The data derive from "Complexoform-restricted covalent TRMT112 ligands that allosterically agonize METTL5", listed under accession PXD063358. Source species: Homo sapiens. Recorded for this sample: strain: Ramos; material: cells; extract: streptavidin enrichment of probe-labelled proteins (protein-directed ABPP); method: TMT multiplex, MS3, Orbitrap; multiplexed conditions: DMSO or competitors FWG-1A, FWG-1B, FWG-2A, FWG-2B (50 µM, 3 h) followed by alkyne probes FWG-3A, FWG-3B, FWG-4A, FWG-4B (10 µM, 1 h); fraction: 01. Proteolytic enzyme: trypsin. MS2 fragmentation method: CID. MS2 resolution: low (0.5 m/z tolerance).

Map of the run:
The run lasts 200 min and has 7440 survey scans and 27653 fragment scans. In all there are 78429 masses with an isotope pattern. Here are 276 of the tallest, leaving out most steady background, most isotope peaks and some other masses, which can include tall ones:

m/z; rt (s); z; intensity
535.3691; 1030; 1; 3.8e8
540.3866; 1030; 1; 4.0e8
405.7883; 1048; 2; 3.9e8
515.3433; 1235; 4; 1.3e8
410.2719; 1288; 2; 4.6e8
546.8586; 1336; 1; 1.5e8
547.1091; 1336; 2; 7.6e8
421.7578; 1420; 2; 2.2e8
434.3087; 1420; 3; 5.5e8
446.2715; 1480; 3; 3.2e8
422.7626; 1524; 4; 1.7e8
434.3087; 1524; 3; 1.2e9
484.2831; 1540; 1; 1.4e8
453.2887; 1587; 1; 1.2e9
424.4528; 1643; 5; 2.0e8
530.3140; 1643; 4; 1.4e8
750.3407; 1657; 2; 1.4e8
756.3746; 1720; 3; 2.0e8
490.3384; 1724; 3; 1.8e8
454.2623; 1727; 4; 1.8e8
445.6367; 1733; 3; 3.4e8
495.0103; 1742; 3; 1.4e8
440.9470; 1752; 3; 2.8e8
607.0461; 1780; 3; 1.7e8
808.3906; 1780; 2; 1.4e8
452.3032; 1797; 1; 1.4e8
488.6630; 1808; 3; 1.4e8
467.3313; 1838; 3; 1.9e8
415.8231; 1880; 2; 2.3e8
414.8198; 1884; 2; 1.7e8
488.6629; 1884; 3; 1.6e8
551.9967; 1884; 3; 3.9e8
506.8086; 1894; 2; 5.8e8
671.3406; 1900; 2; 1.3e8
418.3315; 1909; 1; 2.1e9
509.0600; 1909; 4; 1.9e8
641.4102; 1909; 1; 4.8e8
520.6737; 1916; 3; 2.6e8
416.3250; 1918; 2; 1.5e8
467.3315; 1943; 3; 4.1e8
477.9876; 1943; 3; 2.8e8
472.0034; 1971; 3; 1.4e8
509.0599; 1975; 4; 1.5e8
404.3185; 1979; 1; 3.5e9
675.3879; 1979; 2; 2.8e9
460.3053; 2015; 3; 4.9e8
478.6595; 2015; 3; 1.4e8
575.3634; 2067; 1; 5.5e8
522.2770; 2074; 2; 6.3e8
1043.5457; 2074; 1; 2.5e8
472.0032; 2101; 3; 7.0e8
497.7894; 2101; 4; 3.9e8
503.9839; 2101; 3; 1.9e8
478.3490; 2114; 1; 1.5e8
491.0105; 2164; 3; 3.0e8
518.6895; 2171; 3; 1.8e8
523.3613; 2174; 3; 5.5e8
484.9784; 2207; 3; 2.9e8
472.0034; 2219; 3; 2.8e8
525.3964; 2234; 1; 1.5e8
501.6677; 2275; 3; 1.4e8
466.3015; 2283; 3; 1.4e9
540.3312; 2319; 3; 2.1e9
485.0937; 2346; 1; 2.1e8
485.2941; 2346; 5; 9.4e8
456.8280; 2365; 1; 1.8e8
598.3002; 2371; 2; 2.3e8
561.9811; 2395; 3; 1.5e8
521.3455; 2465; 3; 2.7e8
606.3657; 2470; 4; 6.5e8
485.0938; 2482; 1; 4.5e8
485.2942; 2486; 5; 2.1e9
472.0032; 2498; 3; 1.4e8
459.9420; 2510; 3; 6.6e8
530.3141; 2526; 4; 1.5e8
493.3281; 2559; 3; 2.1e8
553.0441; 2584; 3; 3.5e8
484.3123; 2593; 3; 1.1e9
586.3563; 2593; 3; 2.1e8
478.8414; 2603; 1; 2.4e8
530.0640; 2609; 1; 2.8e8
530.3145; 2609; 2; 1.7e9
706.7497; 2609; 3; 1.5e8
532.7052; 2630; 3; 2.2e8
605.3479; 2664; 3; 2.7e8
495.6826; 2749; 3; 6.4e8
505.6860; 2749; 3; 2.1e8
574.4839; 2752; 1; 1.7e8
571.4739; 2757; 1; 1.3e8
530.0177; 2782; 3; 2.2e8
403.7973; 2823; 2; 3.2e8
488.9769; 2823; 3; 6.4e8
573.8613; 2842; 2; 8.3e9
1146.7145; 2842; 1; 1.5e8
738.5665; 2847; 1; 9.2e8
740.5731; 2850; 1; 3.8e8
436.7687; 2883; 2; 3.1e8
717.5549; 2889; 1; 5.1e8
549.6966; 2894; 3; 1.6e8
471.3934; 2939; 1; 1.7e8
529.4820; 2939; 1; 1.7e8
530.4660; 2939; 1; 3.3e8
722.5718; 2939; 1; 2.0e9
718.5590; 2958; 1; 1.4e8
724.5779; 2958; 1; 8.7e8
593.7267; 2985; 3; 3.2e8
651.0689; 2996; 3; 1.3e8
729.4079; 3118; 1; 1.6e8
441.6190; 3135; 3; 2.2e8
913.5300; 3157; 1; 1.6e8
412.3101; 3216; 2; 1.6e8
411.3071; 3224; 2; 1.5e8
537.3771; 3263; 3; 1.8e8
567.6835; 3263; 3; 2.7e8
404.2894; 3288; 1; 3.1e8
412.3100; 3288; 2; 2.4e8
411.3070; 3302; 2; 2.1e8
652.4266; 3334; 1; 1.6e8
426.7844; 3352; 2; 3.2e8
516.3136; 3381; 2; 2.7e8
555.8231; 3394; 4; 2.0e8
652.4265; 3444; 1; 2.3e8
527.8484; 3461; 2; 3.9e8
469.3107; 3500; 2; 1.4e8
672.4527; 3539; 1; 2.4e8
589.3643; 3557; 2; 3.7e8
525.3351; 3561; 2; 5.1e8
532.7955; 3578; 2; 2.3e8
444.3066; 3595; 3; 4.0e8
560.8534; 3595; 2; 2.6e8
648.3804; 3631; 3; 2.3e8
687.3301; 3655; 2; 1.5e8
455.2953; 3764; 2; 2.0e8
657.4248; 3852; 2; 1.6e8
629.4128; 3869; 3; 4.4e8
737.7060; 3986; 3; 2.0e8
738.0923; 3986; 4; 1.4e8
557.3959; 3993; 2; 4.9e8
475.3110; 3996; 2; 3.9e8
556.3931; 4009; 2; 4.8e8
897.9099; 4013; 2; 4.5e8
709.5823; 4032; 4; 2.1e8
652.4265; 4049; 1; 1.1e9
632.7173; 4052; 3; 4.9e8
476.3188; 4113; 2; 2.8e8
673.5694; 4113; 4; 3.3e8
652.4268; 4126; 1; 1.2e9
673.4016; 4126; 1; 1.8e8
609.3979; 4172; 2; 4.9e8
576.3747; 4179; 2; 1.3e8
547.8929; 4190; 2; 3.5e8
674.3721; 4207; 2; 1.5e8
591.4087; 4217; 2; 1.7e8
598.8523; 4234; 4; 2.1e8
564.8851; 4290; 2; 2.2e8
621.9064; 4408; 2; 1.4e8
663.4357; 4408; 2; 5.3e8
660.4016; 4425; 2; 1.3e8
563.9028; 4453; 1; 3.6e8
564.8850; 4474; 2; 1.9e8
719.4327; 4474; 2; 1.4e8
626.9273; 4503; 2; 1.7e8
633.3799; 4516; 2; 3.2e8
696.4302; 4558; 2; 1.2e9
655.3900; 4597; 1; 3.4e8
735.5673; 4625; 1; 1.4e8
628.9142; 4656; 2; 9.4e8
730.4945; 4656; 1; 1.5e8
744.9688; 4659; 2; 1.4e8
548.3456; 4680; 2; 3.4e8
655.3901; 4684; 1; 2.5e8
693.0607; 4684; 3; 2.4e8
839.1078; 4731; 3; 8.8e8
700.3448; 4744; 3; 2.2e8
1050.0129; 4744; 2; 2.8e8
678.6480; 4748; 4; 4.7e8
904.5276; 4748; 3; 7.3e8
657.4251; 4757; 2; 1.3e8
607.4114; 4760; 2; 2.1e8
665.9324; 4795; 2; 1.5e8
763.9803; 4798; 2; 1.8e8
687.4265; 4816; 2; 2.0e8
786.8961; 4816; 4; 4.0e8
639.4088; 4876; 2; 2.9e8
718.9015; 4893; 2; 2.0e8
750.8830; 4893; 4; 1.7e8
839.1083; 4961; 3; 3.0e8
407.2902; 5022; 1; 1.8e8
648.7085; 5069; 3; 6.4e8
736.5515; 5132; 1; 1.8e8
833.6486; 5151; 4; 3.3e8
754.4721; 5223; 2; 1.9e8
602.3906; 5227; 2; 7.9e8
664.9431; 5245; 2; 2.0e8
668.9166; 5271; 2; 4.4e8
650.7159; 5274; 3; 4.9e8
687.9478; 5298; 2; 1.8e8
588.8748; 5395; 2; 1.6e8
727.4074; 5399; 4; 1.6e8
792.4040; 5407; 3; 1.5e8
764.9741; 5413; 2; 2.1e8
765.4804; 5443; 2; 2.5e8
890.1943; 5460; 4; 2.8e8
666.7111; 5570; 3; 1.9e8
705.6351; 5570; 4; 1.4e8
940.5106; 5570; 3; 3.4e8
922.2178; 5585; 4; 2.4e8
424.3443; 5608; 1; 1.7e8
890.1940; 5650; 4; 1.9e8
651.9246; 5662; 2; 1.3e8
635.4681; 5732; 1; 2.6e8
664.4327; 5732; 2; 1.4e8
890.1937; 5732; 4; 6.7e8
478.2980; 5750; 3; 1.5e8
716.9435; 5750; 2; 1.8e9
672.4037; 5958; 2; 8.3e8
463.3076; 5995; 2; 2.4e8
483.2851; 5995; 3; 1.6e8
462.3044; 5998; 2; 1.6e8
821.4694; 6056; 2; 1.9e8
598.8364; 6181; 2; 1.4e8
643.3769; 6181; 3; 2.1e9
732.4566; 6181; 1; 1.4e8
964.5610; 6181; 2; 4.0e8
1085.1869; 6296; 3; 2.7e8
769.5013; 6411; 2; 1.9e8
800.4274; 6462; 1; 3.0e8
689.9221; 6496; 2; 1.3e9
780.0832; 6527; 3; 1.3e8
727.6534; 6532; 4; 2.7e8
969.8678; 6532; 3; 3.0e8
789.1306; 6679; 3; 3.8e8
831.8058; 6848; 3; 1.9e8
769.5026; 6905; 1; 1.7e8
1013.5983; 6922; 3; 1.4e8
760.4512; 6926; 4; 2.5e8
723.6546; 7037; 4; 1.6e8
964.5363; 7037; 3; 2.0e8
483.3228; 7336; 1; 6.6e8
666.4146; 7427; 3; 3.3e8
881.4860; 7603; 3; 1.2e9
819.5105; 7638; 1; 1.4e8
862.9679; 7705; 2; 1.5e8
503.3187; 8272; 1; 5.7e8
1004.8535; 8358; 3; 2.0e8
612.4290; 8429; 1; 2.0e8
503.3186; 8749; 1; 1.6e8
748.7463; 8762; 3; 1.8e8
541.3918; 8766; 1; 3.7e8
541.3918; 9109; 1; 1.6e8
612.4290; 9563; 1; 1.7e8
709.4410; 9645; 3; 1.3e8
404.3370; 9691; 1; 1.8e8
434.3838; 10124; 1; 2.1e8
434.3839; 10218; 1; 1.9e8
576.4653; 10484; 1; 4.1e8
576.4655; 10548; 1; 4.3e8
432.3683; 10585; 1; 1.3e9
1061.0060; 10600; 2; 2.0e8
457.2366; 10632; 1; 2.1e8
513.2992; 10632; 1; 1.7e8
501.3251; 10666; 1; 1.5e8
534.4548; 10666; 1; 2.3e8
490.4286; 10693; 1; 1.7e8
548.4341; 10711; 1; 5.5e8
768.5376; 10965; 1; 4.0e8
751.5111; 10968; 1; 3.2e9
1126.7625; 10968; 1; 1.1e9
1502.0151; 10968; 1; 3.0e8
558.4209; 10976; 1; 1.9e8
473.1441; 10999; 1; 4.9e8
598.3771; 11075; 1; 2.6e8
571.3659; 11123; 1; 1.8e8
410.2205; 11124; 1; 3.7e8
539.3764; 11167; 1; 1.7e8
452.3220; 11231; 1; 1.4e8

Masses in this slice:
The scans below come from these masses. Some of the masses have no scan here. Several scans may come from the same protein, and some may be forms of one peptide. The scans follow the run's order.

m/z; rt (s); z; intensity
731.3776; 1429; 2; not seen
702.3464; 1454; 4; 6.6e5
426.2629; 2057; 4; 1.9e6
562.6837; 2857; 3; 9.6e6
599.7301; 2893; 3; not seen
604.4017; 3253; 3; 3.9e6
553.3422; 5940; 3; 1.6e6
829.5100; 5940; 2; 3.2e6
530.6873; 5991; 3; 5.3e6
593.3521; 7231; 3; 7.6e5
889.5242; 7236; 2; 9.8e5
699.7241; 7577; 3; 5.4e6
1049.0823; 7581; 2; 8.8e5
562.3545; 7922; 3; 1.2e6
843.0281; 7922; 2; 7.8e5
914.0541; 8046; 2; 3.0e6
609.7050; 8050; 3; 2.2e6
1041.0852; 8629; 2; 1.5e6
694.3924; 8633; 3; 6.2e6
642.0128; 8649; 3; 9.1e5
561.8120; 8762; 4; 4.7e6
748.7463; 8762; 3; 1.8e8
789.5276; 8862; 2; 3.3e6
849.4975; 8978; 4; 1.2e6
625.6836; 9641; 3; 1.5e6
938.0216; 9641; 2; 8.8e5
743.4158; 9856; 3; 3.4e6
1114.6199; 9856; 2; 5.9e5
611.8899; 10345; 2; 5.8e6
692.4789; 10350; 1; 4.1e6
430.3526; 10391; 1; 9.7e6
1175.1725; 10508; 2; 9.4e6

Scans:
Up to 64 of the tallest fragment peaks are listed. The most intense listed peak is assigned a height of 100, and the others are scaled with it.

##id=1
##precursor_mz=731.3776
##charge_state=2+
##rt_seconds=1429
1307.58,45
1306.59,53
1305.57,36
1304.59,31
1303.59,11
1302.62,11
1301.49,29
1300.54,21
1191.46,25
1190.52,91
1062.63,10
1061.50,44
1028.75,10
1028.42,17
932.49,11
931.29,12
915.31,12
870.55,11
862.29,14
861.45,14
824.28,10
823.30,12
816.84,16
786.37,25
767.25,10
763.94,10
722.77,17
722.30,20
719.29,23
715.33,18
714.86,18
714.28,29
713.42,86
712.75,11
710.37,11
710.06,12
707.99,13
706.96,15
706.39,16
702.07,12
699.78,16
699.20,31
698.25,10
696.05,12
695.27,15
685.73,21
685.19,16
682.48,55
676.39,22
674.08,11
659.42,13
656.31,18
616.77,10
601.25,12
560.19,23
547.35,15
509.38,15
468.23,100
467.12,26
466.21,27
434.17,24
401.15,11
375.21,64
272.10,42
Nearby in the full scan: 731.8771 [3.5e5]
Labelled peaks: 272.10 -> y(2) +PR | 401.15 -> y(3) +E | 601.25 -> y(5) +AE | 786.37 -> y(7) +NA | 915.31 -> y(8) +E | 1028.42 -> y(9) +I | 434.17 -> b(1) +(+304.21)-E | 547.35 -> b(2) +I | 676.39 -> b(3) +E | 861.45 -> b(5) +NA | 1061.50 -> b(7) +AE | 1190.52 -> b(8) +E | 722.30 -> parent-H2O^2 | 1062.63 -> b(7)+i | 1191.46 -> b(8)+i
Candidates:
- (+304.21)-EIENAAEEPR, near certain, 98%
Source protein: Isoform 4 of Ubiquitin carboxyl-terminal hydrolase 47 (USP47, Q96K76-4)

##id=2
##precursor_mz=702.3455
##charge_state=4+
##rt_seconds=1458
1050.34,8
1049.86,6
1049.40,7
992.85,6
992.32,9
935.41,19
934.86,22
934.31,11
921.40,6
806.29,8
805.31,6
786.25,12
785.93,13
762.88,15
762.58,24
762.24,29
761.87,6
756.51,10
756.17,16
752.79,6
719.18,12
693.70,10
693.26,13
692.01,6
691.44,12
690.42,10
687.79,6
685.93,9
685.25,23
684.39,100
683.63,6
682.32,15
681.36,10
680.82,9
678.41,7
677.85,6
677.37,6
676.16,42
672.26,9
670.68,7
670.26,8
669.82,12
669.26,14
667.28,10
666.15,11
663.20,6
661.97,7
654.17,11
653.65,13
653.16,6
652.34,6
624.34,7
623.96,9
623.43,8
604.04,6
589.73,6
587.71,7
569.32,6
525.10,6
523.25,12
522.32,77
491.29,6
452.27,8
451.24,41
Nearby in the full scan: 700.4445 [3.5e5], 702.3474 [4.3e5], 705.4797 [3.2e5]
Labelled peaks: 451.24 -> y(1) +K(+304.21) | 522.32 -> y(2) +A | 685.93 -> y(7)^2 | 806.29 -> b(5) | 934.31 -> b(6) +Q | 1049.40 -> b(7) +D | 589.73 -> b(8)^2 +E | 654.17 -> b(9)^2 +E | 934.86 -> b(11)^2 +EK(+304.21) | 690.42 -> y(4)-H2O | 691.44 -> y(4)-NH3 | 921.40 -> y(6)-NH3 | 452.27 -> y(1)+i | 523.25 -> y(2)+i
Candidates:
- (+304.21)-EADGEQDEEEK(+304.21)DDGEAK(+304.21), near certain, 99%
Source protein: Cell division cycle and apoptosis regulator protein 1 (CCAR1, Q8IX12)

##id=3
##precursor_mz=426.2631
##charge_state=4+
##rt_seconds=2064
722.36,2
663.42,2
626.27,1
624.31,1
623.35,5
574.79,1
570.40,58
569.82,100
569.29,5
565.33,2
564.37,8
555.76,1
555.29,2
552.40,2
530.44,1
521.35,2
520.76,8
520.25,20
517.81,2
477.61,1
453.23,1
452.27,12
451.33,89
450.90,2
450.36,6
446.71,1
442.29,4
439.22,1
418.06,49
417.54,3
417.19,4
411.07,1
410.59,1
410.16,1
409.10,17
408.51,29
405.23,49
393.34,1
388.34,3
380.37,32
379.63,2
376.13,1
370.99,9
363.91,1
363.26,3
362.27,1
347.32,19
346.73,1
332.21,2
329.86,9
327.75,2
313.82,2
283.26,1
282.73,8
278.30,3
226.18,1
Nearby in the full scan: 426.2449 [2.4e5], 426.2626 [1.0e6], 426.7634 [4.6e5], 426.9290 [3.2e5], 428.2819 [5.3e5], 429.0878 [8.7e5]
Labelled peaks: 451.33 -> y(1) +K(+304.21) | 564.37 -> y(2) +L | 282.73 -> y(2)^2 | 332.21 -> y(3)^2 +V | 442.29 -> b(1) +(+304.21)-H | 278.30 -> b(2)^2 +L | 520.25 -> b(6)^2 | 569.82 -> b(7)^2 +V | 380.37 -> b(7)^3 | 418.06 -> b(8)^3 +L | 452.27 -> y(1)+i | 565.33 -> y(2)+i
Candidates:
- (+304.21)-HLHSIM(+15.99)VLK(+304.21), near certain, 98%
Source protein: Importin-5 (IPO5, O00410)

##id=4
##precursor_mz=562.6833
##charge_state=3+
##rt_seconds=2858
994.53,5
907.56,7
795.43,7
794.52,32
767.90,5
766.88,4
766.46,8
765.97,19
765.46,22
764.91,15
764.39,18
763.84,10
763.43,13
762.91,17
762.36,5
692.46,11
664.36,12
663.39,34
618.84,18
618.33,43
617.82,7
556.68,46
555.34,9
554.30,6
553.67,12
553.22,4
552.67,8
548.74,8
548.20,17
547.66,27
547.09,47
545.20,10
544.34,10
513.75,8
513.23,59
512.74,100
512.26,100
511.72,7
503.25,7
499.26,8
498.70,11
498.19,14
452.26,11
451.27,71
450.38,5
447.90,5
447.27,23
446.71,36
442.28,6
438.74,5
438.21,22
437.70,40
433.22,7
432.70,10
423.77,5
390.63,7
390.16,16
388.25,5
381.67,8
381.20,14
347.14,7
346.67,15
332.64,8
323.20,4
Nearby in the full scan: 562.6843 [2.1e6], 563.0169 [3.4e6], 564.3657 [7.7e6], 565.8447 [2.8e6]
Relative to scan 3, this peptide measures about 16.00 Da lighter. Shared peaks include scan 3's b(1) and y(1). Shifted by that mass, divided by the ion's charge: scan 3's b(6)^2 to 512.26.
Labelled peaks: 451.27 -> y(1) +K(+304.21) | 663.39 -> y(3) +VL | 794.52 -> y(4) +M | 907.56 -> y(5) +I | 994.53 -> y(6) +S | 498.19 -> y(6)^2 | 442.28 -> b(1) +(+304.21)-H | 555.34 -> b(2) +L | 692.46 -> b(3) +H | 346.67 -> b(3)^2 | 390.16 -> b(4)^2 +S | 446.71 -> b(5)^2 +I | 512.26 -> b(6)^2 +M | 618.33 -> b(8)^2 +VL | 433.22 -> y(1)-H2O | 381.20 -> b(4)-H2O^2 | 437.70 -> b(5)-H2O^2 | 556.68 -> parent-H2O^3 | 452.26 -> y(1)+i | 795.43 -> y(4)+i
Candidates:
- (+304.21)-HLHSIMVLK(+304.21), near certain, 99%
Source protein: Importin-5 (IPO5, O00410)

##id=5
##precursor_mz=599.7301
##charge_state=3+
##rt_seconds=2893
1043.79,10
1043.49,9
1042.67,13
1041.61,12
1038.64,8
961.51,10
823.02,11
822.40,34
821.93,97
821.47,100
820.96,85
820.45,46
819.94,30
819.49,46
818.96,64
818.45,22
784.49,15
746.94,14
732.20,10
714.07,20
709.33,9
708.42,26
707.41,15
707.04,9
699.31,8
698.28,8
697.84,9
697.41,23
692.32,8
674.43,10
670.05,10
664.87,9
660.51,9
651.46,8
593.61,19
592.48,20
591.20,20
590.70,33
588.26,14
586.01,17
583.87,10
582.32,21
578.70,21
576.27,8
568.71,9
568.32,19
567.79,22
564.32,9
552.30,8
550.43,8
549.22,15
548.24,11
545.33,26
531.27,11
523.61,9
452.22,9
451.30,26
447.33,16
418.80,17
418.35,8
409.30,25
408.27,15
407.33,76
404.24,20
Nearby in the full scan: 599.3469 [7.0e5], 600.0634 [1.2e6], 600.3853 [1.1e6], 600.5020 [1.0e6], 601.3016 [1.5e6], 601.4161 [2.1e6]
Labelled peaks: 451.30 -> y(1) +K(+304.21) | 564.32 -> y(2) +L | 651.46 -> y(3) +S | 708.42 -> y(4) +G | 961.51 -> y(7) +GPV | 697.41 -> y(8)^2 +K(+304.21) | 418.80 -> b(2)^2 +(+304.21)-VK(+304.21) | 447.33 -> b(3)^2 +G | 545.33 -> b(5)^2 +PV | 819.49 -> b(2)-NH3 | 404.24 -> b(1) or y(5)^2 | 452.22 -> y(1)+i | 709.33 -> y(4)+i
Candidates:
- (+304.21)-VK(+304.21)GPVGSLK(+304.21), near certain, 99%
Source protein: Isoform 4 of Ubiquitin carboxyl-terminal hydrolase 47 (USP47, Q96K76-4) (or a close relative)

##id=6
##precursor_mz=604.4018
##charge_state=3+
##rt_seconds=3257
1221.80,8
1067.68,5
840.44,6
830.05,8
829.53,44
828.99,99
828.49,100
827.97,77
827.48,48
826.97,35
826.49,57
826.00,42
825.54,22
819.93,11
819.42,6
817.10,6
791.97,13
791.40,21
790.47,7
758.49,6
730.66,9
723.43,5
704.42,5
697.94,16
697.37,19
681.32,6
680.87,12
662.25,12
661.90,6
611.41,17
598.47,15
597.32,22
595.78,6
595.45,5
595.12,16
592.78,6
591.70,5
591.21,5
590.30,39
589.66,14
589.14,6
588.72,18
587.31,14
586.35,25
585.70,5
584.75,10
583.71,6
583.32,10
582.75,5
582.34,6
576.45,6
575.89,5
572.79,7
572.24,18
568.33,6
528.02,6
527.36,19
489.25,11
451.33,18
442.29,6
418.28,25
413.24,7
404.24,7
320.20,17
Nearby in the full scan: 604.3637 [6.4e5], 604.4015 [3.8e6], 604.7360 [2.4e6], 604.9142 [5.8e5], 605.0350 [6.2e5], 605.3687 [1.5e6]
Labelled peaks: 451.33 -> y(1) +K(+304.21) | 527.36 -> y(4)^2 +GLK(+304.21) | 1221.80 -> y(6) +PA | 611.41 -> y(6)^2 | 662.25 -> y(7)^2 +T | 697.37 -> y(8)^2 +A | 418.28 -> b(1) +(+304.21)-L | 489.25 -> b(2) +A | 590.30 -> b(3) +T | 758.49 -> b(5) +PA | 680.87 -> b(8)^2 +GLK(+304.21) | 572.24 -> b(3)-H2O | 591.21 -> b(3)+i
Candidates:
- (+304.21)-LATPAGLK(+304.21)K(+304.21), very likely, 90%
Source protein: DNA polymerase delta subunit 3 (POLD3, Q15054)

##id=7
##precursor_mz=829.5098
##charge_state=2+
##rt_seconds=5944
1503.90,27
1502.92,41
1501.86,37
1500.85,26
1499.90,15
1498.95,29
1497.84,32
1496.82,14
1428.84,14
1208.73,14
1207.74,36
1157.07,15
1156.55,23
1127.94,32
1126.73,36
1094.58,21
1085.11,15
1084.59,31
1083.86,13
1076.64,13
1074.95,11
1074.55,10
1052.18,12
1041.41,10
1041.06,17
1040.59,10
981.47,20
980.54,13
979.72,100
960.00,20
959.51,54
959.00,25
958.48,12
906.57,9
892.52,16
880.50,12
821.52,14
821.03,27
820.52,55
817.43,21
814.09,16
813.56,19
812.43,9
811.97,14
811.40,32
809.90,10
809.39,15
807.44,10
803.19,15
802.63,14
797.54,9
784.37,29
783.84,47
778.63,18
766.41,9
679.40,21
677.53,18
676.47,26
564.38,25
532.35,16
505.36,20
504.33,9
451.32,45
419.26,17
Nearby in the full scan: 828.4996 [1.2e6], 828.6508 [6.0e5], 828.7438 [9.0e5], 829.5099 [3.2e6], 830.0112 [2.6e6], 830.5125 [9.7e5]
Labelled peaks: 451.32 -> y(1) +K(+304.21) | 564.38 -> y(2) +L | 677.53 -> y(3) +L | 778.63 -> y(4) +T | 892.52 -> y(5) +N | 979.72 -> y(6) +S | 1126.73 -> y(7) +F | 419.26 -> b(1) +(+304.21)-N | 532.35 -> b(2) +I | 679.40 -> b(3) +F | 766.41 -> b(4) +S | 880.50 -> b(5) +N | 981.47 -> b(6) +T | 1094.58 -> b(7) +L | 1207.74 -> b(8) +L | 1076.64 -> b(7)-H2O | 504.33 -> a(2) | 820.52 -> parent-H2O^2 | 980.54 -> y(6)+i | 1208.73 -> b(8)+i
Candidates:
- (+304.21)-NIFSNTLLK(+304.21), near certain, 99%
Source protein: WD repeat-containing protein 62 (WDR62, O43379)

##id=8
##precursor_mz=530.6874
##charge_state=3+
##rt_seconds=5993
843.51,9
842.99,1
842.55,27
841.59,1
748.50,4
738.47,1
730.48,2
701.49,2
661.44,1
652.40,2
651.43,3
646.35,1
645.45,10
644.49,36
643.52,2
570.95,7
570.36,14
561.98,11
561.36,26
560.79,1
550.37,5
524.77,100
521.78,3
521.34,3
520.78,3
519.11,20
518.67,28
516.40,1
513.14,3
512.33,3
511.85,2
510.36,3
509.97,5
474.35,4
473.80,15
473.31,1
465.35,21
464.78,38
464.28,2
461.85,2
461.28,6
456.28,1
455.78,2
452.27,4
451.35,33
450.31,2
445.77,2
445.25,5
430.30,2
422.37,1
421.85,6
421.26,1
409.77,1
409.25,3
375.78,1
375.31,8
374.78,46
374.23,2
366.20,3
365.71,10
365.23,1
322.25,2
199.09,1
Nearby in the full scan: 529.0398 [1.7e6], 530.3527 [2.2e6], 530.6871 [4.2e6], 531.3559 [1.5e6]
Labelled peaks: 451.35 -> y(1) +K(+304.21) | 550.37 -> y(2) +V | 651.43 -> y(3) +T | 748.50 -> y(4) +P | 374.78 -> y(4)^2 | 473.80 -> y(6)^2 +PT | 644.49 -> b(3) +(+304.21)-LLL | 842.55 -> b(5) +PT | 421.85 -> b(5)^2 | 570.36 -> b(8)^2 +PTV | 365.71 -> y(4)-H2O^2 | 464.78 -> y(6)-H2O^2 | 461.28 -> b(6)-H2O^2 | 511.85 -> b(7)-H2O^2 | 561.36 -> b(8)-H2O^2 | 524.77 -> parent-H2O^3 | 452.27 -> y(1)+i | 645.45 -> b(3)+i | 652.40 -> y(3)+i
Candidates:
- (+304.21)-LLLPTPTVK(+304.21), near certain, 99%
Source protein: Cell division cycle and apoptosis regulator protein 1 (CCAR1, Q8IX12)

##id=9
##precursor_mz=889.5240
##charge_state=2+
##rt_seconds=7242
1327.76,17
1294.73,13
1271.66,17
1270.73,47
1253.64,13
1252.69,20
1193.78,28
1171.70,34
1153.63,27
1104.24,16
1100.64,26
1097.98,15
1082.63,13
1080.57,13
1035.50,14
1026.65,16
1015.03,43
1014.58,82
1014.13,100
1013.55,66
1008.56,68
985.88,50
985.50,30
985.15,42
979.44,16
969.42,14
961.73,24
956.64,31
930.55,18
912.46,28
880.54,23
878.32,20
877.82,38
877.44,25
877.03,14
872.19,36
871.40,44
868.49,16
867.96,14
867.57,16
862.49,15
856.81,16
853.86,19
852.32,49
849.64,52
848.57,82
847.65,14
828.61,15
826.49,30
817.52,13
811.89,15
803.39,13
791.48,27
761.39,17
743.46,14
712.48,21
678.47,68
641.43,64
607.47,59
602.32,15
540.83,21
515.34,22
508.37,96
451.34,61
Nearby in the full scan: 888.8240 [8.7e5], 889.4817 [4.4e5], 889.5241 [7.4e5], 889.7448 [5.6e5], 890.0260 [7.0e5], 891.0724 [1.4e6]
Labelled peaks: 451.34 -> y(1) +K(+304.21) | 508.37 -> y(2) +G | 607.47 -> y(3) +V | 678.47 -> y(4) +A | 791.48 -> y(5) +L | 848.57 -> y(6) +G | 961.73 -> y(7) +I | 817.52 -> b(7) | 930.55 -> b(8) +I | 1100.64 -> b(10) +GL | 1171.70 -> b(11) +A | 1270.73 -> b(12) +V | 1327.76 -> b(13) +G | 912.46 -> b(8)-H2O | 1082.63 -> b(10)-H2O | 1153.63 -> b(11)-H2O | 1252.69 -> b(12)-H2O | 880.54 -> parent-H2O^2 | 849.64 -> y(6)+i | 1253.64 -> b(12)-H2O+i | 1271.66 -> b(12)+i
Candidates:
- TIEC(+57.02)ISLIGLAVGK(+304.21), near certain, 99%
Source protein: Importin-5 (IPO5, O00410)

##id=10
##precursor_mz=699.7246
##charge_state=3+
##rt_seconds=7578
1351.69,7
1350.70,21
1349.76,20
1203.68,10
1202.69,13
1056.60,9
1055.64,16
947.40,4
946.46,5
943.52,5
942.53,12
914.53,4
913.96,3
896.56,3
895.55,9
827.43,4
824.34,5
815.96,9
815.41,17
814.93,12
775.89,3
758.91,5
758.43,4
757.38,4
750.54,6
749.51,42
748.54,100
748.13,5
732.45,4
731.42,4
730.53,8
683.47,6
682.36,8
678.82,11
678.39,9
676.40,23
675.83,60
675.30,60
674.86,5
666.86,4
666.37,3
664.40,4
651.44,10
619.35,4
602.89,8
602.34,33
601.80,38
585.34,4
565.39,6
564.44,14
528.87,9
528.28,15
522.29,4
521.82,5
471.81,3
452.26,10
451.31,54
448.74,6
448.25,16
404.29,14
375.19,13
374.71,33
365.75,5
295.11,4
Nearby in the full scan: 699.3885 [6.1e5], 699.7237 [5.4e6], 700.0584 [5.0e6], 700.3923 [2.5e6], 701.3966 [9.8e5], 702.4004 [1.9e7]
Labelled peaks: 451.31 -> y(1) +K(+304.21) | 564.44 -> y(2) +L | 651.44 -> y(3) +S | 748.54 -> y(4) +P | 374.71 -> y(4)^2 | 895.55 -> y(5) +M(+15.99) | 448.25 -> y(5)^2 | 521.82 -> y(6)^2 +F | 404.29 -> b(1) +(+304.21)-V | 664.40 -> b(3) +PY | 827.43 -> b(4) +Y | 942.53 -> b(5) +D | 1055.64 -> b(6) +L | 528.28 -> b(6)^2 | 1202.69 -> b(7) +F | 601.80 -> b(7)^2 | 1349.76 -> b(8) +M(+15.99) | 675.83 -> b(8)^2 | 730.53 -> y(4)-H2O | 666.37 -> b(8)-H2O^2 | 814.93 -> b(11)-H2O^2 | 914.53 -> a(5) | 452.26 -> y(1)+i | 565.39 -> y(2)+i | 731.42 -> y(4)-H2O+i | 749.51 -> y(4)+i | 896.56 -> y(5)+i | 943.52 -> b(5)+i | 1056.60 -> b(6)+i | 1203.68 -> b(7)+i | 1350.70 -> b(8)+i
Candidates:
- (+304.21)-VPYYDLFM(+15.99)PSLK(+304.21), very likely, 95%
- (+304.21)-VPYYDIFM(+15.99)PSLK(+304.21), long shot, 5%
Source protein: Importin-5 (IPO5, O00410) (or a close relative)

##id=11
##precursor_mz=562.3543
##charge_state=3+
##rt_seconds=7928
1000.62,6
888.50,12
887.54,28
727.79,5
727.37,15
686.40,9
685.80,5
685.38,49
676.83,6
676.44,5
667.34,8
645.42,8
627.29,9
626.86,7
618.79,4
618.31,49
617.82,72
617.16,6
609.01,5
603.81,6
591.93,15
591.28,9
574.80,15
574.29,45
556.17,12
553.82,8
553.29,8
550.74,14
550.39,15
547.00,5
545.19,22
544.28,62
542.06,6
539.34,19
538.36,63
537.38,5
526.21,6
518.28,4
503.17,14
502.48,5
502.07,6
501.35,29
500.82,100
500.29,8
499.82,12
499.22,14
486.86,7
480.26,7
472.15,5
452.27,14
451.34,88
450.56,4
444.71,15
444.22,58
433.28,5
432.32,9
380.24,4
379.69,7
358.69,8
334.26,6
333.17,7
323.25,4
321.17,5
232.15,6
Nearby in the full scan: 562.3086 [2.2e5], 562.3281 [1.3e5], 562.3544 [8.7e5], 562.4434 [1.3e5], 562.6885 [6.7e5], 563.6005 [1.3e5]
Labelled peaks: 451.34 -> y(1) +K(+304.21) | 538.36 -> y(2) +S | 685.38 -> y(3) +F | 626.86 -> y(8)^2 | 645.42 -> b(3) +(+304.21)-QVL | 887.54 -> b(5) +LE | 444.22 -> b(5)^2 | 1000.62 -> b(6) +I | 500.82 -> b(6)^2 | 574.29 -> b(7)^2 +F | 617.82 -> b(8)^2 +S | 667.34 -> y(3)-H2O | 452.27 -> y(1)+i | 539.34 -> y(2)+i | 888.50 -> b(5)+i
Candidates:
- (+304.21)-QVLLEIFSK(+304.21), near certain, 99%
Source protein: DNA-directed RNA polymerase III subunit RPC5 (POLR3E, Q9NVU0)

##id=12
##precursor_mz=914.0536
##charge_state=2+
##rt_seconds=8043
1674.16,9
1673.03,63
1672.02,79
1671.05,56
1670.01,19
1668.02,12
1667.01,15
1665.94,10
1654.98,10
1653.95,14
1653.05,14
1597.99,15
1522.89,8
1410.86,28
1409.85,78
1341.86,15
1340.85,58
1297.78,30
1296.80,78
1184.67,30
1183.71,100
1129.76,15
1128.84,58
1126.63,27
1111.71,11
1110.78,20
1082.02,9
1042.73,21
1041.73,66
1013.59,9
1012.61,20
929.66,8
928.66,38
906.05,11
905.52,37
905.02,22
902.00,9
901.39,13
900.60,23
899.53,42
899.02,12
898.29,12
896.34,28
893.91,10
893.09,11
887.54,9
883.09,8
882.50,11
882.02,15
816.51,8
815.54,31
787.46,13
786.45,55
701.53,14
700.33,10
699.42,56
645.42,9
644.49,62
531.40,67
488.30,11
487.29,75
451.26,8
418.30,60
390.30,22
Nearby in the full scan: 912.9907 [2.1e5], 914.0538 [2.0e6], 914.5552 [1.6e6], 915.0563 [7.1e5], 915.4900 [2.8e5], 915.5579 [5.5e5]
Labelled peaks: 487.29 -> y(4) | 699.42 -> y(6) +PD | 786.45 -> y(7) +S | 899.53 -> y(8) +L | 1012.61 -> y(9) +L | 1126.63 -> y(10) +N | 1183.71 -> y(11) +G | 1296.80 -> y(12) +L | 1409.85 -> y(13) +L | 418.30 -> b(1) +(+304.21)-L | 531.40 -> b(2) +L | 644.49 -> b(3) +L | 701.53 -> b(4) +G | 815.54 -> b(5) +N | 928.66 -> b(6) +L | 1041.73 -> b(7) +L | 1128.84 -> b(8) +S | 1340.85 -> b(10) +PD | 1653.05 -> b(13) +NVV | 882.50 -> y(8)-NH3 | 1110.78 -> b(8)-H2O | 390.30 -> a(1) | 905.52 -> parent-H2O^2 | 488.30 -> y(4)+i | 645.42 -> b(3)+i | 700.33 -> y(6)+i | 787.46 -> y(7)+i | 816.51 -> b(5)+i | 900.60 -> y(8)+i | 929.66 -> b(6)+i | 1013.59 -> y(9)+i | 1042.73 -> b(7)+i | 1129.76 -> b(8)+i | 1184.67 -> y(11)+i | 1297.78 -> y(12)+i | 1341.86 -> b(10)+i | 1410.86 -> y(13)+i | 1653.95 -> b(13)+i
Candidates:
- (+304.21)-LLLGNLLSPDNVVR, near certain, 99%
Source protein: Importin-5 (IPO5, O00410)

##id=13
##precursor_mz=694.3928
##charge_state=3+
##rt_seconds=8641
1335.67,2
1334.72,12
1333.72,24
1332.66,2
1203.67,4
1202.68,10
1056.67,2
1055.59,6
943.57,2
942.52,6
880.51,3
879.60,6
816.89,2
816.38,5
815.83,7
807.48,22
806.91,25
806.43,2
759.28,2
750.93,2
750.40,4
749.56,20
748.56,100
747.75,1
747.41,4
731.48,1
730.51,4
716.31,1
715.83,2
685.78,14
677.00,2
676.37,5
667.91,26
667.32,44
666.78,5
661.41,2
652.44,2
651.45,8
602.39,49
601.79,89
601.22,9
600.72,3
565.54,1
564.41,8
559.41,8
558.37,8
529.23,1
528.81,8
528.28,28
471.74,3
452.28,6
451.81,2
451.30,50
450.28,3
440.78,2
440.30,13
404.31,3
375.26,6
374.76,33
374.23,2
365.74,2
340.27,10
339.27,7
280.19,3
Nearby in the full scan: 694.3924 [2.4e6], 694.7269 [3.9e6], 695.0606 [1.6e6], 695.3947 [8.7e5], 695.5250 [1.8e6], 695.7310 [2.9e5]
Relative to scan 10, this peptide measures about 16.00 Da lighter. Shared peaks include scan 10's b(6)^2, b(7), b(7)^2, y(1), y(2), y(3), y(4) and y(4)^2. Moved by the same mass, divided by the ion's charge: that scan's b(8) to 1333.72, y(5) to 879.60, y(5)^2 to 440.30.
Labelled peaks: 451.30 -> y(1) +K(+304.21) | 564.41 -> y(2) +L | 651.45 -> y(3) +S | 748.56 -> y(4) +P | 374.76 -> y(4)^2 | 879.60 -> y(5) +M | 440.30 -> y(5)^2 | 404.31 -> b(1) +(+304.21)-V | 942.52 -> b(5) | 1055.59 -> b(6) +L | 528.28 -> b(6)^2 | 1202.68 -> b(7) +F | 601.79 -> b(7)^2 | 1333.72 -> b(8) +M | 667.32 -> b(8)^2 | 730.51 -> y(4)-H2O | 806.91 -> b(11)-H2O^2 | 565.54 -> y(2)+i | 652.44 -> y(3)+i | 731.48 -> y(4)-H2O+i | 749.56 -> y(4)+i | 880.51 -> y(5)+i | 943.57 -> b(5)+i | 1056.67 -> b(6)+i | 1203.67 -> b(7)+i | 1334.72 -> b(8)+i
Candidates:
- (+304.21)-VPYYDLFMPSLK(+304.21), very likely, 95%
- (+304.21)-VPYYDIFMPSLK(+304.21), long shot, 5%
Source protein: Importin-5 (IPO5, O00410) (or a close relative)

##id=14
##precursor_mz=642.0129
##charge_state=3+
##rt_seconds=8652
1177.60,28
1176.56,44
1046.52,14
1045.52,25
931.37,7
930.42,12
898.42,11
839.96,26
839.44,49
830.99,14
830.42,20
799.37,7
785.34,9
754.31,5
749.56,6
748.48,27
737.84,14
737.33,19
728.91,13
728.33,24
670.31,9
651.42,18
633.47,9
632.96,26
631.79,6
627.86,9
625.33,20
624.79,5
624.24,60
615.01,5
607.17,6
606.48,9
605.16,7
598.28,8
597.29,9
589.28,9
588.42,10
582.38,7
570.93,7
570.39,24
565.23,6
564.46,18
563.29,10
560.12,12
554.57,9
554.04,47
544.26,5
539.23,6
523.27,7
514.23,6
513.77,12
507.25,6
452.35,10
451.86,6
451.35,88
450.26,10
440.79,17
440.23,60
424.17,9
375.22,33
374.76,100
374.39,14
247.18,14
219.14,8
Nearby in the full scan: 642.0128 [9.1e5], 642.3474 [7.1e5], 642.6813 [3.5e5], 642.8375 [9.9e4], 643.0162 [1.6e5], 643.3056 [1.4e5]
Relative to scan 13, the neutral mass is about 157.14 Da lighter. Shared peaks include that scan's y(1), y(2), y(3), y(4), y(4)^2 and y(5)^2. Shifted by that mass, divided by the ion's charge: scan 13's b(1) to 247.18 (b(2) here), b(5) to 785.34 (b(6) here), b(6) to 898.42 (b(7) here), b(7) to 1045.52 (b(8) here), b(7)^2 to 523.27 (b(8)^2 here).
Labelled peaks: 451.35 -> y(1) +K(+304.21) | 564.46 -> y(2) +L | 651.42 -> y(3) +S | 748.48 -> y(4) +P | 374.76 -> y(4)^2 | 440.23 -> y(5)^2 +M | 513.77 -> y(6)^2 +F | 570.39 -> y(7)^2 +L | 627.86 -> y(8)^2 +D | 839.44 -> y(11)^2 +PYY | 247.18 -> b(2) +FV | 507.25 -> b(4) +PY | 670.31 -> b(5) +Y | 785.34 -> b(6) +D | 898.42 -> b(7) +L | 1045.52 -> b(8) +F | 523.27 -> b(8)^2 | 1176.56 -> b(9) +M | 737.33 -> b(12)^2 +PSL | 633.47 -> y(3)-H2O | 830.42 -> y(11)-H2O^2 | 728.33 -> b(12)-H2O^2 | 219.14 -> a(2) | 749.56 -> y(4)+i | 1046.52 -> b(8)+i | 1177.60 -> b(9)+i
Candidates:
- FVPYYDLFMPSLK(+304.21), very likely, 95%
- FVPYYDIFMPSLK(+304.21), long shot, 5%
Source protein: Importin-5 (IPO5, O00410) (or a close relative)

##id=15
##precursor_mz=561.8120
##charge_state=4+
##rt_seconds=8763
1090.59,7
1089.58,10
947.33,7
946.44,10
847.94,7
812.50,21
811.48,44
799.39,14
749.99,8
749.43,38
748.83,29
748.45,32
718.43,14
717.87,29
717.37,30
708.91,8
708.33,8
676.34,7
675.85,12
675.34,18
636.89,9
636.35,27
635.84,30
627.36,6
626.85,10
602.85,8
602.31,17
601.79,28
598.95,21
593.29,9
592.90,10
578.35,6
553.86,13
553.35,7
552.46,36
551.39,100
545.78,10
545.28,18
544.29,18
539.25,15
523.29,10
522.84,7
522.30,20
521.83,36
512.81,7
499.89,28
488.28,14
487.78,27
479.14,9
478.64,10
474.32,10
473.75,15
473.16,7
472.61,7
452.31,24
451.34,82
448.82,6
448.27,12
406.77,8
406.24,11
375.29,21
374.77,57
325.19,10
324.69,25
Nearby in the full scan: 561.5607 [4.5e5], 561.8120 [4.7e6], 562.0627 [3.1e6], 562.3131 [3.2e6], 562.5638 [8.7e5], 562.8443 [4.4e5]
Against scan 10, this peptide measures about 147.07 Da heavier. Shared peaks include scan 10's y(1), y(4), y(4)^2, y(5)^2 and y(6)^2. Moved by the same mass, divided by the ion's charge: scan 10's b(1) to 551.39 (b(2) here), b(3) to 811.48 (b(4) here), b(5) to 1089.58 (b(6) here), b(6)^2 to 601.79 (b(7)^2 here), b(7)^2 to 675.34 (b(8)^2 here).
Labelled peaks: 451.34 -> y(1) +K(+304.21) | 748.45 -> y(4) +PSL | 374.77 -> y(4)^2 | 448.27 -> y(5)^2 +M(+15.99) | 521.83 -> y(6)^2 +F | 578.35 -> y(7)^2 +L | 635.84 -> y(8)^2 +D | 717.37 -> y(9)^2 +Y | 847.94 -> y(11)^2 +PY | 551.39 -> b(2) +(+304.21)-FV | 811.48 -> b(4) +PY | 1089.58 -> b(6) +YD | 545.28 -> b(6)^2 | 601.79 -> b(7)^2 +L | 675.34 -> b(8)^2 +F | 748.83 -> b(9)^2 +M(+15.99) | 512.81 -> y(6)-H2O^2 | 708.33 -> y(9)-H2O^2 | 592.90 -> b(7)-H2O^2 | 552.46 -> b(2)+i | 812.50 -> b(4)+i | 1090.59 -> b(6)+i
Candidates:
- (+304.21)-FVPYYDLFM(+15.99)PSLK(+304.21), very likely, 85%
- (+304.21)-FVPYYDIFM(+15.99)PSLK(+304.21), long shot, 15%
Source protein: Importin-5 (IPO5, O00410) (or a close relative)

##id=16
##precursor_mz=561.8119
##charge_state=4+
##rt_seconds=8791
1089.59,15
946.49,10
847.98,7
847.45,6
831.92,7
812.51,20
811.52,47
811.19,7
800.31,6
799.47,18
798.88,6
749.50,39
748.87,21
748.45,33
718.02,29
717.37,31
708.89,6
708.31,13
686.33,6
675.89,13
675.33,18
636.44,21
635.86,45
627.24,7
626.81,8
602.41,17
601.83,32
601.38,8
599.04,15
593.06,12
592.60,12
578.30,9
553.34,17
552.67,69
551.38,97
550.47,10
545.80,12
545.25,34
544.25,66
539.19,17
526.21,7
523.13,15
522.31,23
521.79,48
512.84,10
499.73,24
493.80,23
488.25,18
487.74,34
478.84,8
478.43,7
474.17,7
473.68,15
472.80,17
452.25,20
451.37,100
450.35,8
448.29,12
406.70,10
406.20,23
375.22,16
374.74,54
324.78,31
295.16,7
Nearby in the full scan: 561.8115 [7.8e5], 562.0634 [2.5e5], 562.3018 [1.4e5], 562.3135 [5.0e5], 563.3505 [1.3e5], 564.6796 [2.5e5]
The same precursor as scan 15 and at about the same time. The peaks in common include that scan's y(4), y(4)^2, y(5)^2, y(6)^2, y(7)^2, y(8)^2, y(9)^2 and y(11)^2.
Labelled peaks: 451.37 -> y(1) +K(+304.21) | 748.45 -> y(4) +PSL | 374.74 -> y(4)^2 | 448.29 -> y(5)^2 +M(+15.99) | 521.79 -> y(6)^2 +F | 578.30 -> y(7)^2 +L | 635.86 -> y(8)^2 +D | 717.37 -> y(9)^2 +Y | 798.88 -> y(10)^2 +Y | 847.45 -> y(11)^2 +P | 551.38 -> b(2) +(+304.21)-FV | 811.52 -> b(4) +PY | 1089.59 -> b(6) +YD | 601.83 -> b(7)^2 +L | 675.33 -> b(8)^2 +F | 748.87 -> b(9)^2 +M(+15.99) | 512.84 -> y(6)-H2O^2 | 626.81 -> y(8)-H2O^2 | 593.06 -> b(7)-H2O^2 | 831.92 -> b(11)-H2O^2 | 812.51 -> b(4)+i
Candidates:
- (+304.21)-FVPYYDLFM(+15.99)PSLK(+304.21), very likely, 85%
- (+304.21)-FVPYYDIFM(+15.99)PSLK(+304.21), long shot, 15%
Source protein: Importin-5 (IPO5, O00410) (or a close relative)

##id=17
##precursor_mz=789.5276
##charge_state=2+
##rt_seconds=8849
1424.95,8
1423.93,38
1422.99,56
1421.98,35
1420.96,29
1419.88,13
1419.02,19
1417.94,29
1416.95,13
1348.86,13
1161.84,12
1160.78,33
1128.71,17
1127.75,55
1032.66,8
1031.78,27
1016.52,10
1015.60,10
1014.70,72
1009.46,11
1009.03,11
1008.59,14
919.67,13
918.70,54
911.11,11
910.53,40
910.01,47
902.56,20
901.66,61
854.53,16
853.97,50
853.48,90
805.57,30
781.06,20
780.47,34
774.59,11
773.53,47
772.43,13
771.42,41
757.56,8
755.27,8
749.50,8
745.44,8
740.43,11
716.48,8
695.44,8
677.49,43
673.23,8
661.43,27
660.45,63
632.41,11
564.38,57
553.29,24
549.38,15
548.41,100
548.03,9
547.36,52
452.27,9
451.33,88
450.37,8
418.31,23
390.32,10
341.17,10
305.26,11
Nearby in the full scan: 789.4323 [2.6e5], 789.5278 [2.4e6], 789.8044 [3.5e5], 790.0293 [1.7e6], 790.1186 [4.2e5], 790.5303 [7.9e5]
Labelled peaks: 451.33 -> y(1) +K(+304.21) | 564.38 -> y(2) +L | 677.49 -> y(3) +L | 805.57 -> y(4) +Q | 918.70 -> y(5) +L | 1031.78 -> y(6) +I | 1160.78 -> y(7) +E | 418.31 -> b(1) +(+304.21)-L | 547.36 -> b(2) +E | 660.45 -> b(3) +I | 773.53 -> b(4) +L | 901.66 -> b(5) +Q | 1014.70 -> b(6) +L | 1127.75 -> b(7) +L | 390.32 -> a(1) | 632.41 -> a(3) | 780.47 -> parent-H2O^2 | 452.27 -> y(1)+i | 661.43 -> b(3)+i | 774.59 -> b(4)+i | 902.56 -> b(5)+i | 919.67 -> y(5)+i | 1015.60 -> b(6)+i | 1032.66 -> y(6)+i | 1128.71 -> b(7)+i | 1161.84 -> y(7)+i
Candidates:
- (+304.21)-LEILQLLK(+304.21), toss-up, 50%
- (+304.21)-LEILQIIK(+304.21), toss-up, 50%
Source protein: Signal recognition particle subunit SRP68 (SRP68, Q9UHB9) (or a close relative)

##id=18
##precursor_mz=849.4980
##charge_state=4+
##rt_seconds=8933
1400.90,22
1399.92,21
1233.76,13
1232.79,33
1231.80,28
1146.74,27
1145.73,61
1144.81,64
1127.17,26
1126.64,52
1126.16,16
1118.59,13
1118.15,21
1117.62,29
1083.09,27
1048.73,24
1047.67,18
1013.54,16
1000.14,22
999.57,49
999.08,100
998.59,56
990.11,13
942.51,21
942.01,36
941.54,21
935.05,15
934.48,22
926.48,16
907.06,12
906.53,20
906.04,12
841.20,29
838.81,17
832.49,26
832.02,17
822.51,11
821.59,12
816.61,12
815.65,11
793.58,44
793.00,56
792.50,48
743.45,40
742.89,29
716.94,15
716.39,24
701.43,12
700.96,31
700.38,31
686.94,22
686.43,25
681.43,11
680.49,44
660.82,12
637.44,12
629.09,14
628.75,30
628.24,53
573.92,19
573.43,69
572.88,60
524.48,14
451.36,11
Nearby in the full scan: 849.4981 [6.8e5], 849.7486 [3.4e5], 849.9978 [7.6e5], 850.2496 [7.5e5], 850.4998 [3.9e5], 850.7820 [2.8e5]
Labelled peaks: 637.44 -> y(5) | 1047.67 -> y(9) | 1144.81 -> y(10) +P | 572.88 -> y(10)^2 | 1231.80 -> y(11) +S | 1399.92 -> y(13) +PA | 700.38 -> y(13)^2 | 793.00 -> y(15)^2 +AN | 686.43 -> b(7)^2 | 742.89 -> b(8)^2 +I | 792.50 -> b(9)^2 +V | 906.04 -> b(11)^2 +IN | 942.01 -> b(12)^2 +A | 998.59 -> b(13)^2 +N | 1083.09 -> b(15)^2 +PA | 1126.16 -> b(16)^2 +S | 524.48 -> y(4) or y(9)^2 | 1400.90 -> y(13)+i
Candidates:
- (+304.21)-DYGALK(+304.21)DIVINANPASPPLSLLVLHR, very likely, 90%
Source protein: Aminoacyl tRNA synthase complex-interacting multifunctional protein 2 (AIMP2, Q13155)

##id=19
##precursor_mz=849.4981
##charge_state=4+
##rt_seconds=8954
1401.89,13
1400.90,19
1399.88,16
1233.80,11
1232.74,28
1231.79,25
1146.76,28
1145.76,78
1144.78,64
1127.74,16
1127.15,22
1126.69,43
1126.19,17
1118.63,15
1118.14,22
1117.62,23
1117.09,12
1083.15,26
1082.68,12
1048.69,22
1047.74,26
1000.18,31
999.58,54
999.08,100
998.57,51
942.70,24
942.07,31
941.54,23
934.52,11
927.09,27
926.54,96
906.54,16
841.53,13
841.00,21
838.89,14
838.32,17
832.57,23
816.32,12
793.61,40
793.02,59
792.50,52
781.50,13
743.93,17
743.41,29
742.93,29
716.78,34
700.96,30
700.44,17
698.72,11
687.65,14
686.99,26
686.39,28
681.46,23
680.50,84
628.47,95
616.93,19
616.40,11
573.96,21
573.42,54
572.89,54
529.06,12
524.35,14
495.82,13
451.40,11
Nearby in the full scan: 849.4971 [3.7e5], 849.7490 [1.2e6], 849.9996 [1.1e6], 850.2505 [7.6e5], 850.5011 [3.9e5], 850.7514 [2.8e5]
Same precursor as scan 18 and at about the same time. Shared peaks include scan 18's b(16)^2, y(9), y(10), y(10)^2, y(11), y(13), y(13)^2 and y(15)^2.
Labelled peaks: 524.35 -> y(4) | 1047.74 -> y(9) | 1144.78 -> y(10) +P | 572.89 -> y(10)^2 | 1231.79 -> y(11) +S | 616.40 -> y(11)^2 | 1399.88 -> y(13) +PA | 700.44 -> y(13)^2 | 793.02 -> y(15)^2 +AN | 686.39 -> b(7)^2 | 742.93 -> b(8)^2 +I | 792.50 -> b(9)^2 +V | 941.54 -> b(12)^2 +INA | 998.57 -> b(13)^2 +N | 1082.68 -> b(15)^2 +PA | 1126.19 -> b(16)^2 +S | 1117.09 -> b(16)-H2O^2 | 1048.69 -> y(9)+i
Candidates:
- (+304.21)-DYGALK(+304.21)DIVINANPASPPLSLLVLHR, very likely, 90%
Source protein: Aminoacyl tRNA synthase complex-interacting multifunctional protein 2 (AIMP2, Q13155)

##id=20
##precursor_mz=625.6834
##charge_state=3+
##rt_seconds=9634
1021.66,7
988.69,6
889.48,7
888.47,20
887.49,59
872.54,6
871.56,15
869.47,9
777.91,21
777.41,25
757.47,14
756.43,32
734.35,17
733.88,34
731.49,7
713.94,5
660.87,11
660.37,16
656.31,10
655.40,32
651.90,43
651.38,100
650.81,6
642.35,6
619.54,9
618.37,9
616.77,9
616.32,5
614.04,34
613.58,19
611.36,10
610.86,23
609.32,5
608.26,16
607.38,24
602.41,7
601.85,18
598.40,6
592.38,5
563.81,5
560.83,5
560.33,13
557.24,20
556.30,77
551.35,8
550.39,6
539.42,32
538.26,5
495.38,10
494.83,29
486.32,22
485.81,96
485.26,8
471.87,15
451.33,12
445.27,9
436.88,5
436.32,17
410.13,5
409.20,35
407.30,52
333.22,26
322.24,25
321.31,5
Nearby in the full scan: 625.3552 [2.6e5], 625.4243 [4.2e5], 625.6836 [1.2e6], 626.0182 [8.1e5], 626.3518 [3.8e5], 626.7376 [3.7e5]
Labelled peaks: 322.24 -> y(2) +FR | 409.20 -> y(3) +S | 556.30 -> y(4) +F | 655.40 -> y(5) +V | 756.43 -> y(6) +T | 887.49 -> y(7) +M | 618.37 -> b(3) +(+304.21)-ALE | 731.49 -> b(4) +L | 988.69 -> b(7) +GTV | 494.83 -> b(7)^2 | 560.33 -> b(8)^2 +M | 610.86 -> b(9)^2 +T | 660.37 -> b(10)^2 +V | 733.88 -> b(11)^2 +F | 777.41 -> b(12)^2 +S | 538.26 -> y(4)-H2O | 869.47 -> y(7)-H2O | 563.81 -> y(10)-H2O^2 | 871.56 -> b(6)-H2O | 485.81 -> b(7)-H2O^2 | 551.35 -> b(8)-H2O^2 | 601.85 -> b(9)-H2O^2 | 651.38 -> b(10)-H2O^2 | 410.13 -> y(3)+i | 557.24 -> y(4)+i | 656.31 -> y(5)+i | 757.47 -> y(6)+i | 872.54 -> b(6)-H2O+i | 888.47 -> y(7)+i
Candidates:
- (+304.21)-ALELGTVMTVFSFR, near certain, 99%
Source protein: 1-phosphatidylinositol 4,5-bisphosphate phosphodiesterase gamma-2 (PLCG2, P16885)

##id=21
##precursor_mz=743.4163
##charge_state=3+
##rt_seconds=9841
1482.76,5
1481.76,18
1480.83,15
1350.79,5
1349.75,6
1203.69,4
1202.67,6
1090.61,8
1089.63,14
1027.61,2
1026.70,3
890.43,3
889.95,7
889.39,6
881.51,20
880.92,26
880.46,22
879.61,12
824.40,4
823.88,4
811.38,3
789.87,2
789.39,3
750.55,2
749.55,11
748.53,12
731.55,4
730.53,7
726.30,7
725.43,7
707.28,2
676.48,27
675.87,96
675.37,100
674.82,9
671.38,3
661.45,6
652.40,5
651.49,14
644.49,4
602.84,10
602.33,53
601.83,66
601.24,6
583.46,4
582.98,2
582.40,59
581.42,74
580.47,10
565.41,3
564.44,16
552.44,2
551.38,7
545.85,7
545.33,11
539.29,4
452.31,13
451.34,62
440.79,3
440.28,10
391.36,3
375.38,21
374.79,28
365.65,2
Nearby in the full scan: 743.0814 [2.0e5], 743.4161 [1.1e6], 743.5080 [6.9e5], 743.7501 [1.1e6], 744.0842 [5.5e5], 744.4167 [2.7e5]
Relative to scan 14, this peptide measures about 304.21 Da heavier. Recurring here: scan 14's y(1), y(2), y(3), y(4), y(4)^2 and y(5)^2. Moved by the same mass: scan 14's b(2) to 551.38, b(4) to 811.38, b(6) to 1089.63, b(7) to 1202.67, b(8) to 1349.75.
Labelled peaks: 451.34 -> y(1) +K(+304.21) | 564.44 -> y(2) +L | 651.49 -> y(3) +S | 748.53 -> y(4) +P | 374.79 -> y(4)^2 | 879.61 -> y(5) +M | 440.28 -> y(5)^2 | 1026.70 -> y(6) +F | 551.38 -> b(2) +(+304.21)-FV | 811.38 -> b(4) +PY | 1089.63 -> b(6) +YD | 545.33 -> b(6)^2 | 1202.67 -> b(7) +L | 601.83 -> b(7)^2 | 1349.75 -> b(8) +F | 675.37 -> b(8)^2 | 1480.83 -> b(9) +M | 789.39 -> b(10)^2 +P | 730.53 -> y(4)-H2O | 552.44 -> b(2)+i | 565.41 -> y(2)+i | 652.40 -> y(3)+i | 1027.61 -> y(6)+i | 1090.61 -> b(6)+i | 1203.69 -> b(7)+i | 1350.79 -> b(8)+i | 1481.76 -> b(9)+i
Candidates:
- (+304.21)-FVPYYDLFMPSLK(+304.21), very likely, 85%
- (+304.21)-FVPYYDIFMPSLK(+304.21), long shot, 15%
Source protein: Importin-5 (IPO5, O00410) (or a close relative)

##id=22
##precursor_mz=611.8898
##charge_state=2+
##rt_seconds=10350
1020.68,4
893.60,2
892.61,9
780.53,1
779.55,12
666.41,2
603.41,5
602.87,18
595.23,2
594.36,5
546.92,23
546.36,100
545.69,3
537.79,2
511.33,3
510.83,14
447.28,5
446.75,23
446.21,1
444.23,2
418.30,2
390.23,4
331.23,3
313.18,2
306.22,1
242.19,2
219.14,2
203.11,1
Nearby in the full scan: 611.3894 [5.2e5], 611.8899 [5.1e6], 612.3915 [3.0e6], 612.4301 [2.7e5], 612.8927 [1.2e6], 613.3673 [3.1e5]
Labelled peaks: 203.11 -> y(2) +AI | 331.23 -> y(3) +Q | 444.23 -> y(4) +L | 418.30 -> b(1) +(+304.21)-I | 666.41 -> b(3) +TF | 779.55 -> b(4) +L | 892.61 -> b(5) +L | 1020.68 -> b(6) +Q | 313.18 -> y(3)-H2O | 390.23 -> a(1) | 602.87 -> parent-H2O^2 | 780.53 -> b(4)+i | 893.60 -> b(5)+i
Candidates:
- (+304.21)-ITFLLQAI, near certain, 99%
Source protein: Importin-5 (IPO5, O00410)

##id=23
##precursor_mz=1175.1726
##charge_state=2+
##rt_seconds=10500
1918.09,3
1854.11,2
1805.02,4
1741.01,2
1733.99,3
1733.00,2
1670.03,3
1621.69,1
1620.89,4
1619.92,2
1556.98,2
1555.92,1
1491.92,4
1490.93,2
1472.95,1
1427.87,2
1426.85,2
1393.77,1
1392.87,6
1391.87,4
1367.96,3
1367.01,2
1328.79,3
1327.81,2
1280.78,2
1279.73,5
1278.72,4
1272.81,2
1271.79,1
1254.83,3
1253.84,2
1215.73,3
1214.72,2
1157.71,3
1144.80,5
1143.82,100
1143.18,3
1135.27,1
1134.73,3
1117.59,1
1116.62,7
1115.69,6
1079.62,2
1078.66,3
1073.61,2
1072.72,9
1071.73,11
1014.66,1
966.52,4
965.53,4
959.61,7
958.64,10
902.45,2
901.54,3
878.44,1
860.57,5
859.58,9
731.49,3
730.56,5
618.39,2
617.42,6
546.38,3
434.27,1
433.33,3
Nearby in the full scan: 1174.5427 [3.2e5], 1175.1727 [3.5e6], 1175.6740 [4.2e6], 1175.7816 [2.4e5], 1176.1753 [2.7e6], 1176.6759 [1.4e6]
Labelled peaks: 965.53 -> y(9) | 1078.66 -> y(10) +L | 1278.72 -> y(12) +VT | 1391.87 -> y(13) +I | 433.33 -> b(1) +(+304.21)-Q | 546.38 -> b(2) +L | 617.42 -> b(3) +A | 730.56 -> b(4) +L | 859.58 -> b(5) +E | 958.64 -> b(6) +V | 1071.73 -> b(7) +I | 1253.84 -> b(9)-H2O | 1254.83 -> b(9)-NH3 | 1367.01 -> b(10)-H2O | 1367.96 -> b(10)-NH3 | 434.27 -> b(1)+i | 618.39 -> b(3)+i | 959.61 -> b(6)+i | 1072.72 -> b(7)+i | 1079.62 -> y(10)+i
Candidates:
- (+304.21)-QLALEVIVTLSETAAAM(+15.99)LR, near certain, 99%
Source protein: Importin-5 (IPO5, O00410)

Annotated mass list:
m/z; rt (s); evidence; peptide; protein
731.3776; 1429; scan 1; (+304.21)-EIENAAEEPR; USP47
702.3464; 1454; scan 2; (+304.21)-EADGEQDEEEK(+304.21)DDGEAK(+304.21); CCAR1
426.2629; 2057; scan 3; (+304.21)-HLHSIM(+15.99)VLK(+304.21); IPO5
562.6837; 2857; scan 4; (+304.21)-HLHSIMVLK(+304.21); IPO5
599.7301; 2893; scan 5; (+304.21)-VK(+304.21)GPVGSLK(+304.21); USP47 (or a close relative)
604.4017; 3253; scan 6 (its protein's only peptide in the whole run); (+304.21)-LATPAGLK(+304.21)K(+304.21); POLD3 (rests on one peptide)
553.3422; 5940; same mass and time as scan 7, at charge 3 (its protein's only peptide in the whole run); (+304.21)-NIFSNTLLK(+304.21); WDR62 (rests on one peptide)
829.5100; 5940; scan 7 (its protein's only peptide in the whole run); (+304.21)-NIFSNTLLK(+304.21); WDR62 (rests on one peptide)
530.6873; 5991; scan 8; (+304.21)-LLLPTPTVK(+304.21); CCAR1
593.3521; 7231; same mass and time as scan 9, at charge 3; TIEC(+57.02)ISLIGLAVGK(+304.21); IPO5
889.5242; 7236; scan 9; TIEC(+57.02)ISLIGLAVGK(+304.21); IPO5
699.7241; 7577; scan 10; (+304.21)-VPYYDLFM(+15.99)PSLK(+304.21); IPO5 (or a close relative)
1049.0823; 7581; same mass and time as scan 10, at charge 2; (+304.21)-VPYYDLFM(+15.99)PSLK(+304.21); IPO5 (or a close relative)
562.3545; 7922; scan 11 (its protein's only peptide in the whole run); (+304.21)-QVLLEIFSK(+304.21); POLR3E (rests on one peptide)
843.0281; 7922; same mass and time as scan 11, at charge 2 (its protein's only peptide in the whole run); (+304.21)-QVLLEIFSK(+304.21); POLR3E (rests on one peptide)
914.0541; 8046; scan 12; (+304.21)-LLLGNLLSPDNVVR; IPO5
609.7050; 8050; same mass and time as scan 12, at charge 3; (+304.21)-LLLGNLLSPDNVVR; IPO5
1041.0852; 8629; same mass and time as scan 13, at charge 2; (+304.21)-VPYYDLFMPSLK(+304.21); IPO5 (or a close relative)
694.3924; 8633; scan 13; (+304.21)-VPYYDLFMPSLK(+304.21); IPO5 (or a close relative)
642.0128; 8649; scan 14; FVPYYDLFMPSLK(+304.21); IPO5 (or a close relative)
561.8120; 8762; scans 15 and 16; (+304.21)-FVPYYDLFM(+15.99)PSLK(+304.21); IPO5 (or a close relative)
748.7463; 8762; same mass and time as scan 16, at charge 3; (+304.21)-FVPYYDLFM(+15.99)PSLK(+304.21); IPO5 (or a close relative)
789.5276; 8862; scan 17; (+304.21)-LEILQLLK(+304.21) (I or L uncertain); SRP68 (or a close relative)
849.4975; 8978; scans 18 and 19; (+304.21)-DYGALK(+304.21)DIVINANPASPPLSLLVLHR; AIMP2
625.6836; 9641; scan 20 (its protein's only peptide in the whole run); (+304.21)-ALELGTVMTVFSFR; PLCG2 (rests on one peptide)
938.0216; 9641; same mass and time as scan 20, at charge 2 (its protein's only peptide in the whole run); (+304.21)-ALELGTVMTVFSFR; PLCG2 (rests on one peptide)
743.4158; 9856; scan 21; (+304.21)-FVPYYDLFMPSLK(+304.21); IPO5 (or a close relative)
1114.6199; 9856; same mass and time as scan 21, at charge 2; (+304.21)-FVPYYDLFMPSLK(+304.21); IPO5 (or a close relative)
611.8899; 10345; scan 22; (+304.21)-ITFLLQAI; IPO5
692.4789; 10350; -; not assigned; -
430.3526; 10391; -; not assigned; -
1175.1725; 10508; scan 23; (+304.21)-QLALEVIVTLSETAAAM(+15.99)LR; IPO5

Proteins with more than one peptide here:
- Scans 1 and 5: 2 peptides of Isoform 4 of Ubiquitin carboxyl-terminal hydrolase 47 (USP47, Q96K76-4). These scans cover residues 13-22 and 839-847 of its 1355 residues. 1 of the peptides could also come from a close relative.
- Scans 2 and 8: 2 peptides of Cell division cycle and apoptosis regulator protein 1 (CCAR1, Q8IX12). These scans cover residues 607-623 and 1004-1012 of its 1150 residues.
- Scans 3, 4, 9, 10, 12, 13, 14, 15, 16, 21, 22 and 23: 7 peptides of Importin-5 (IPO5, O00410). These scans cover residues 13-26, 42-49, 277-295, 488-496, 527-539 and 557-570 of its 1097 residues. 2 of the peptides could also come from a close relative.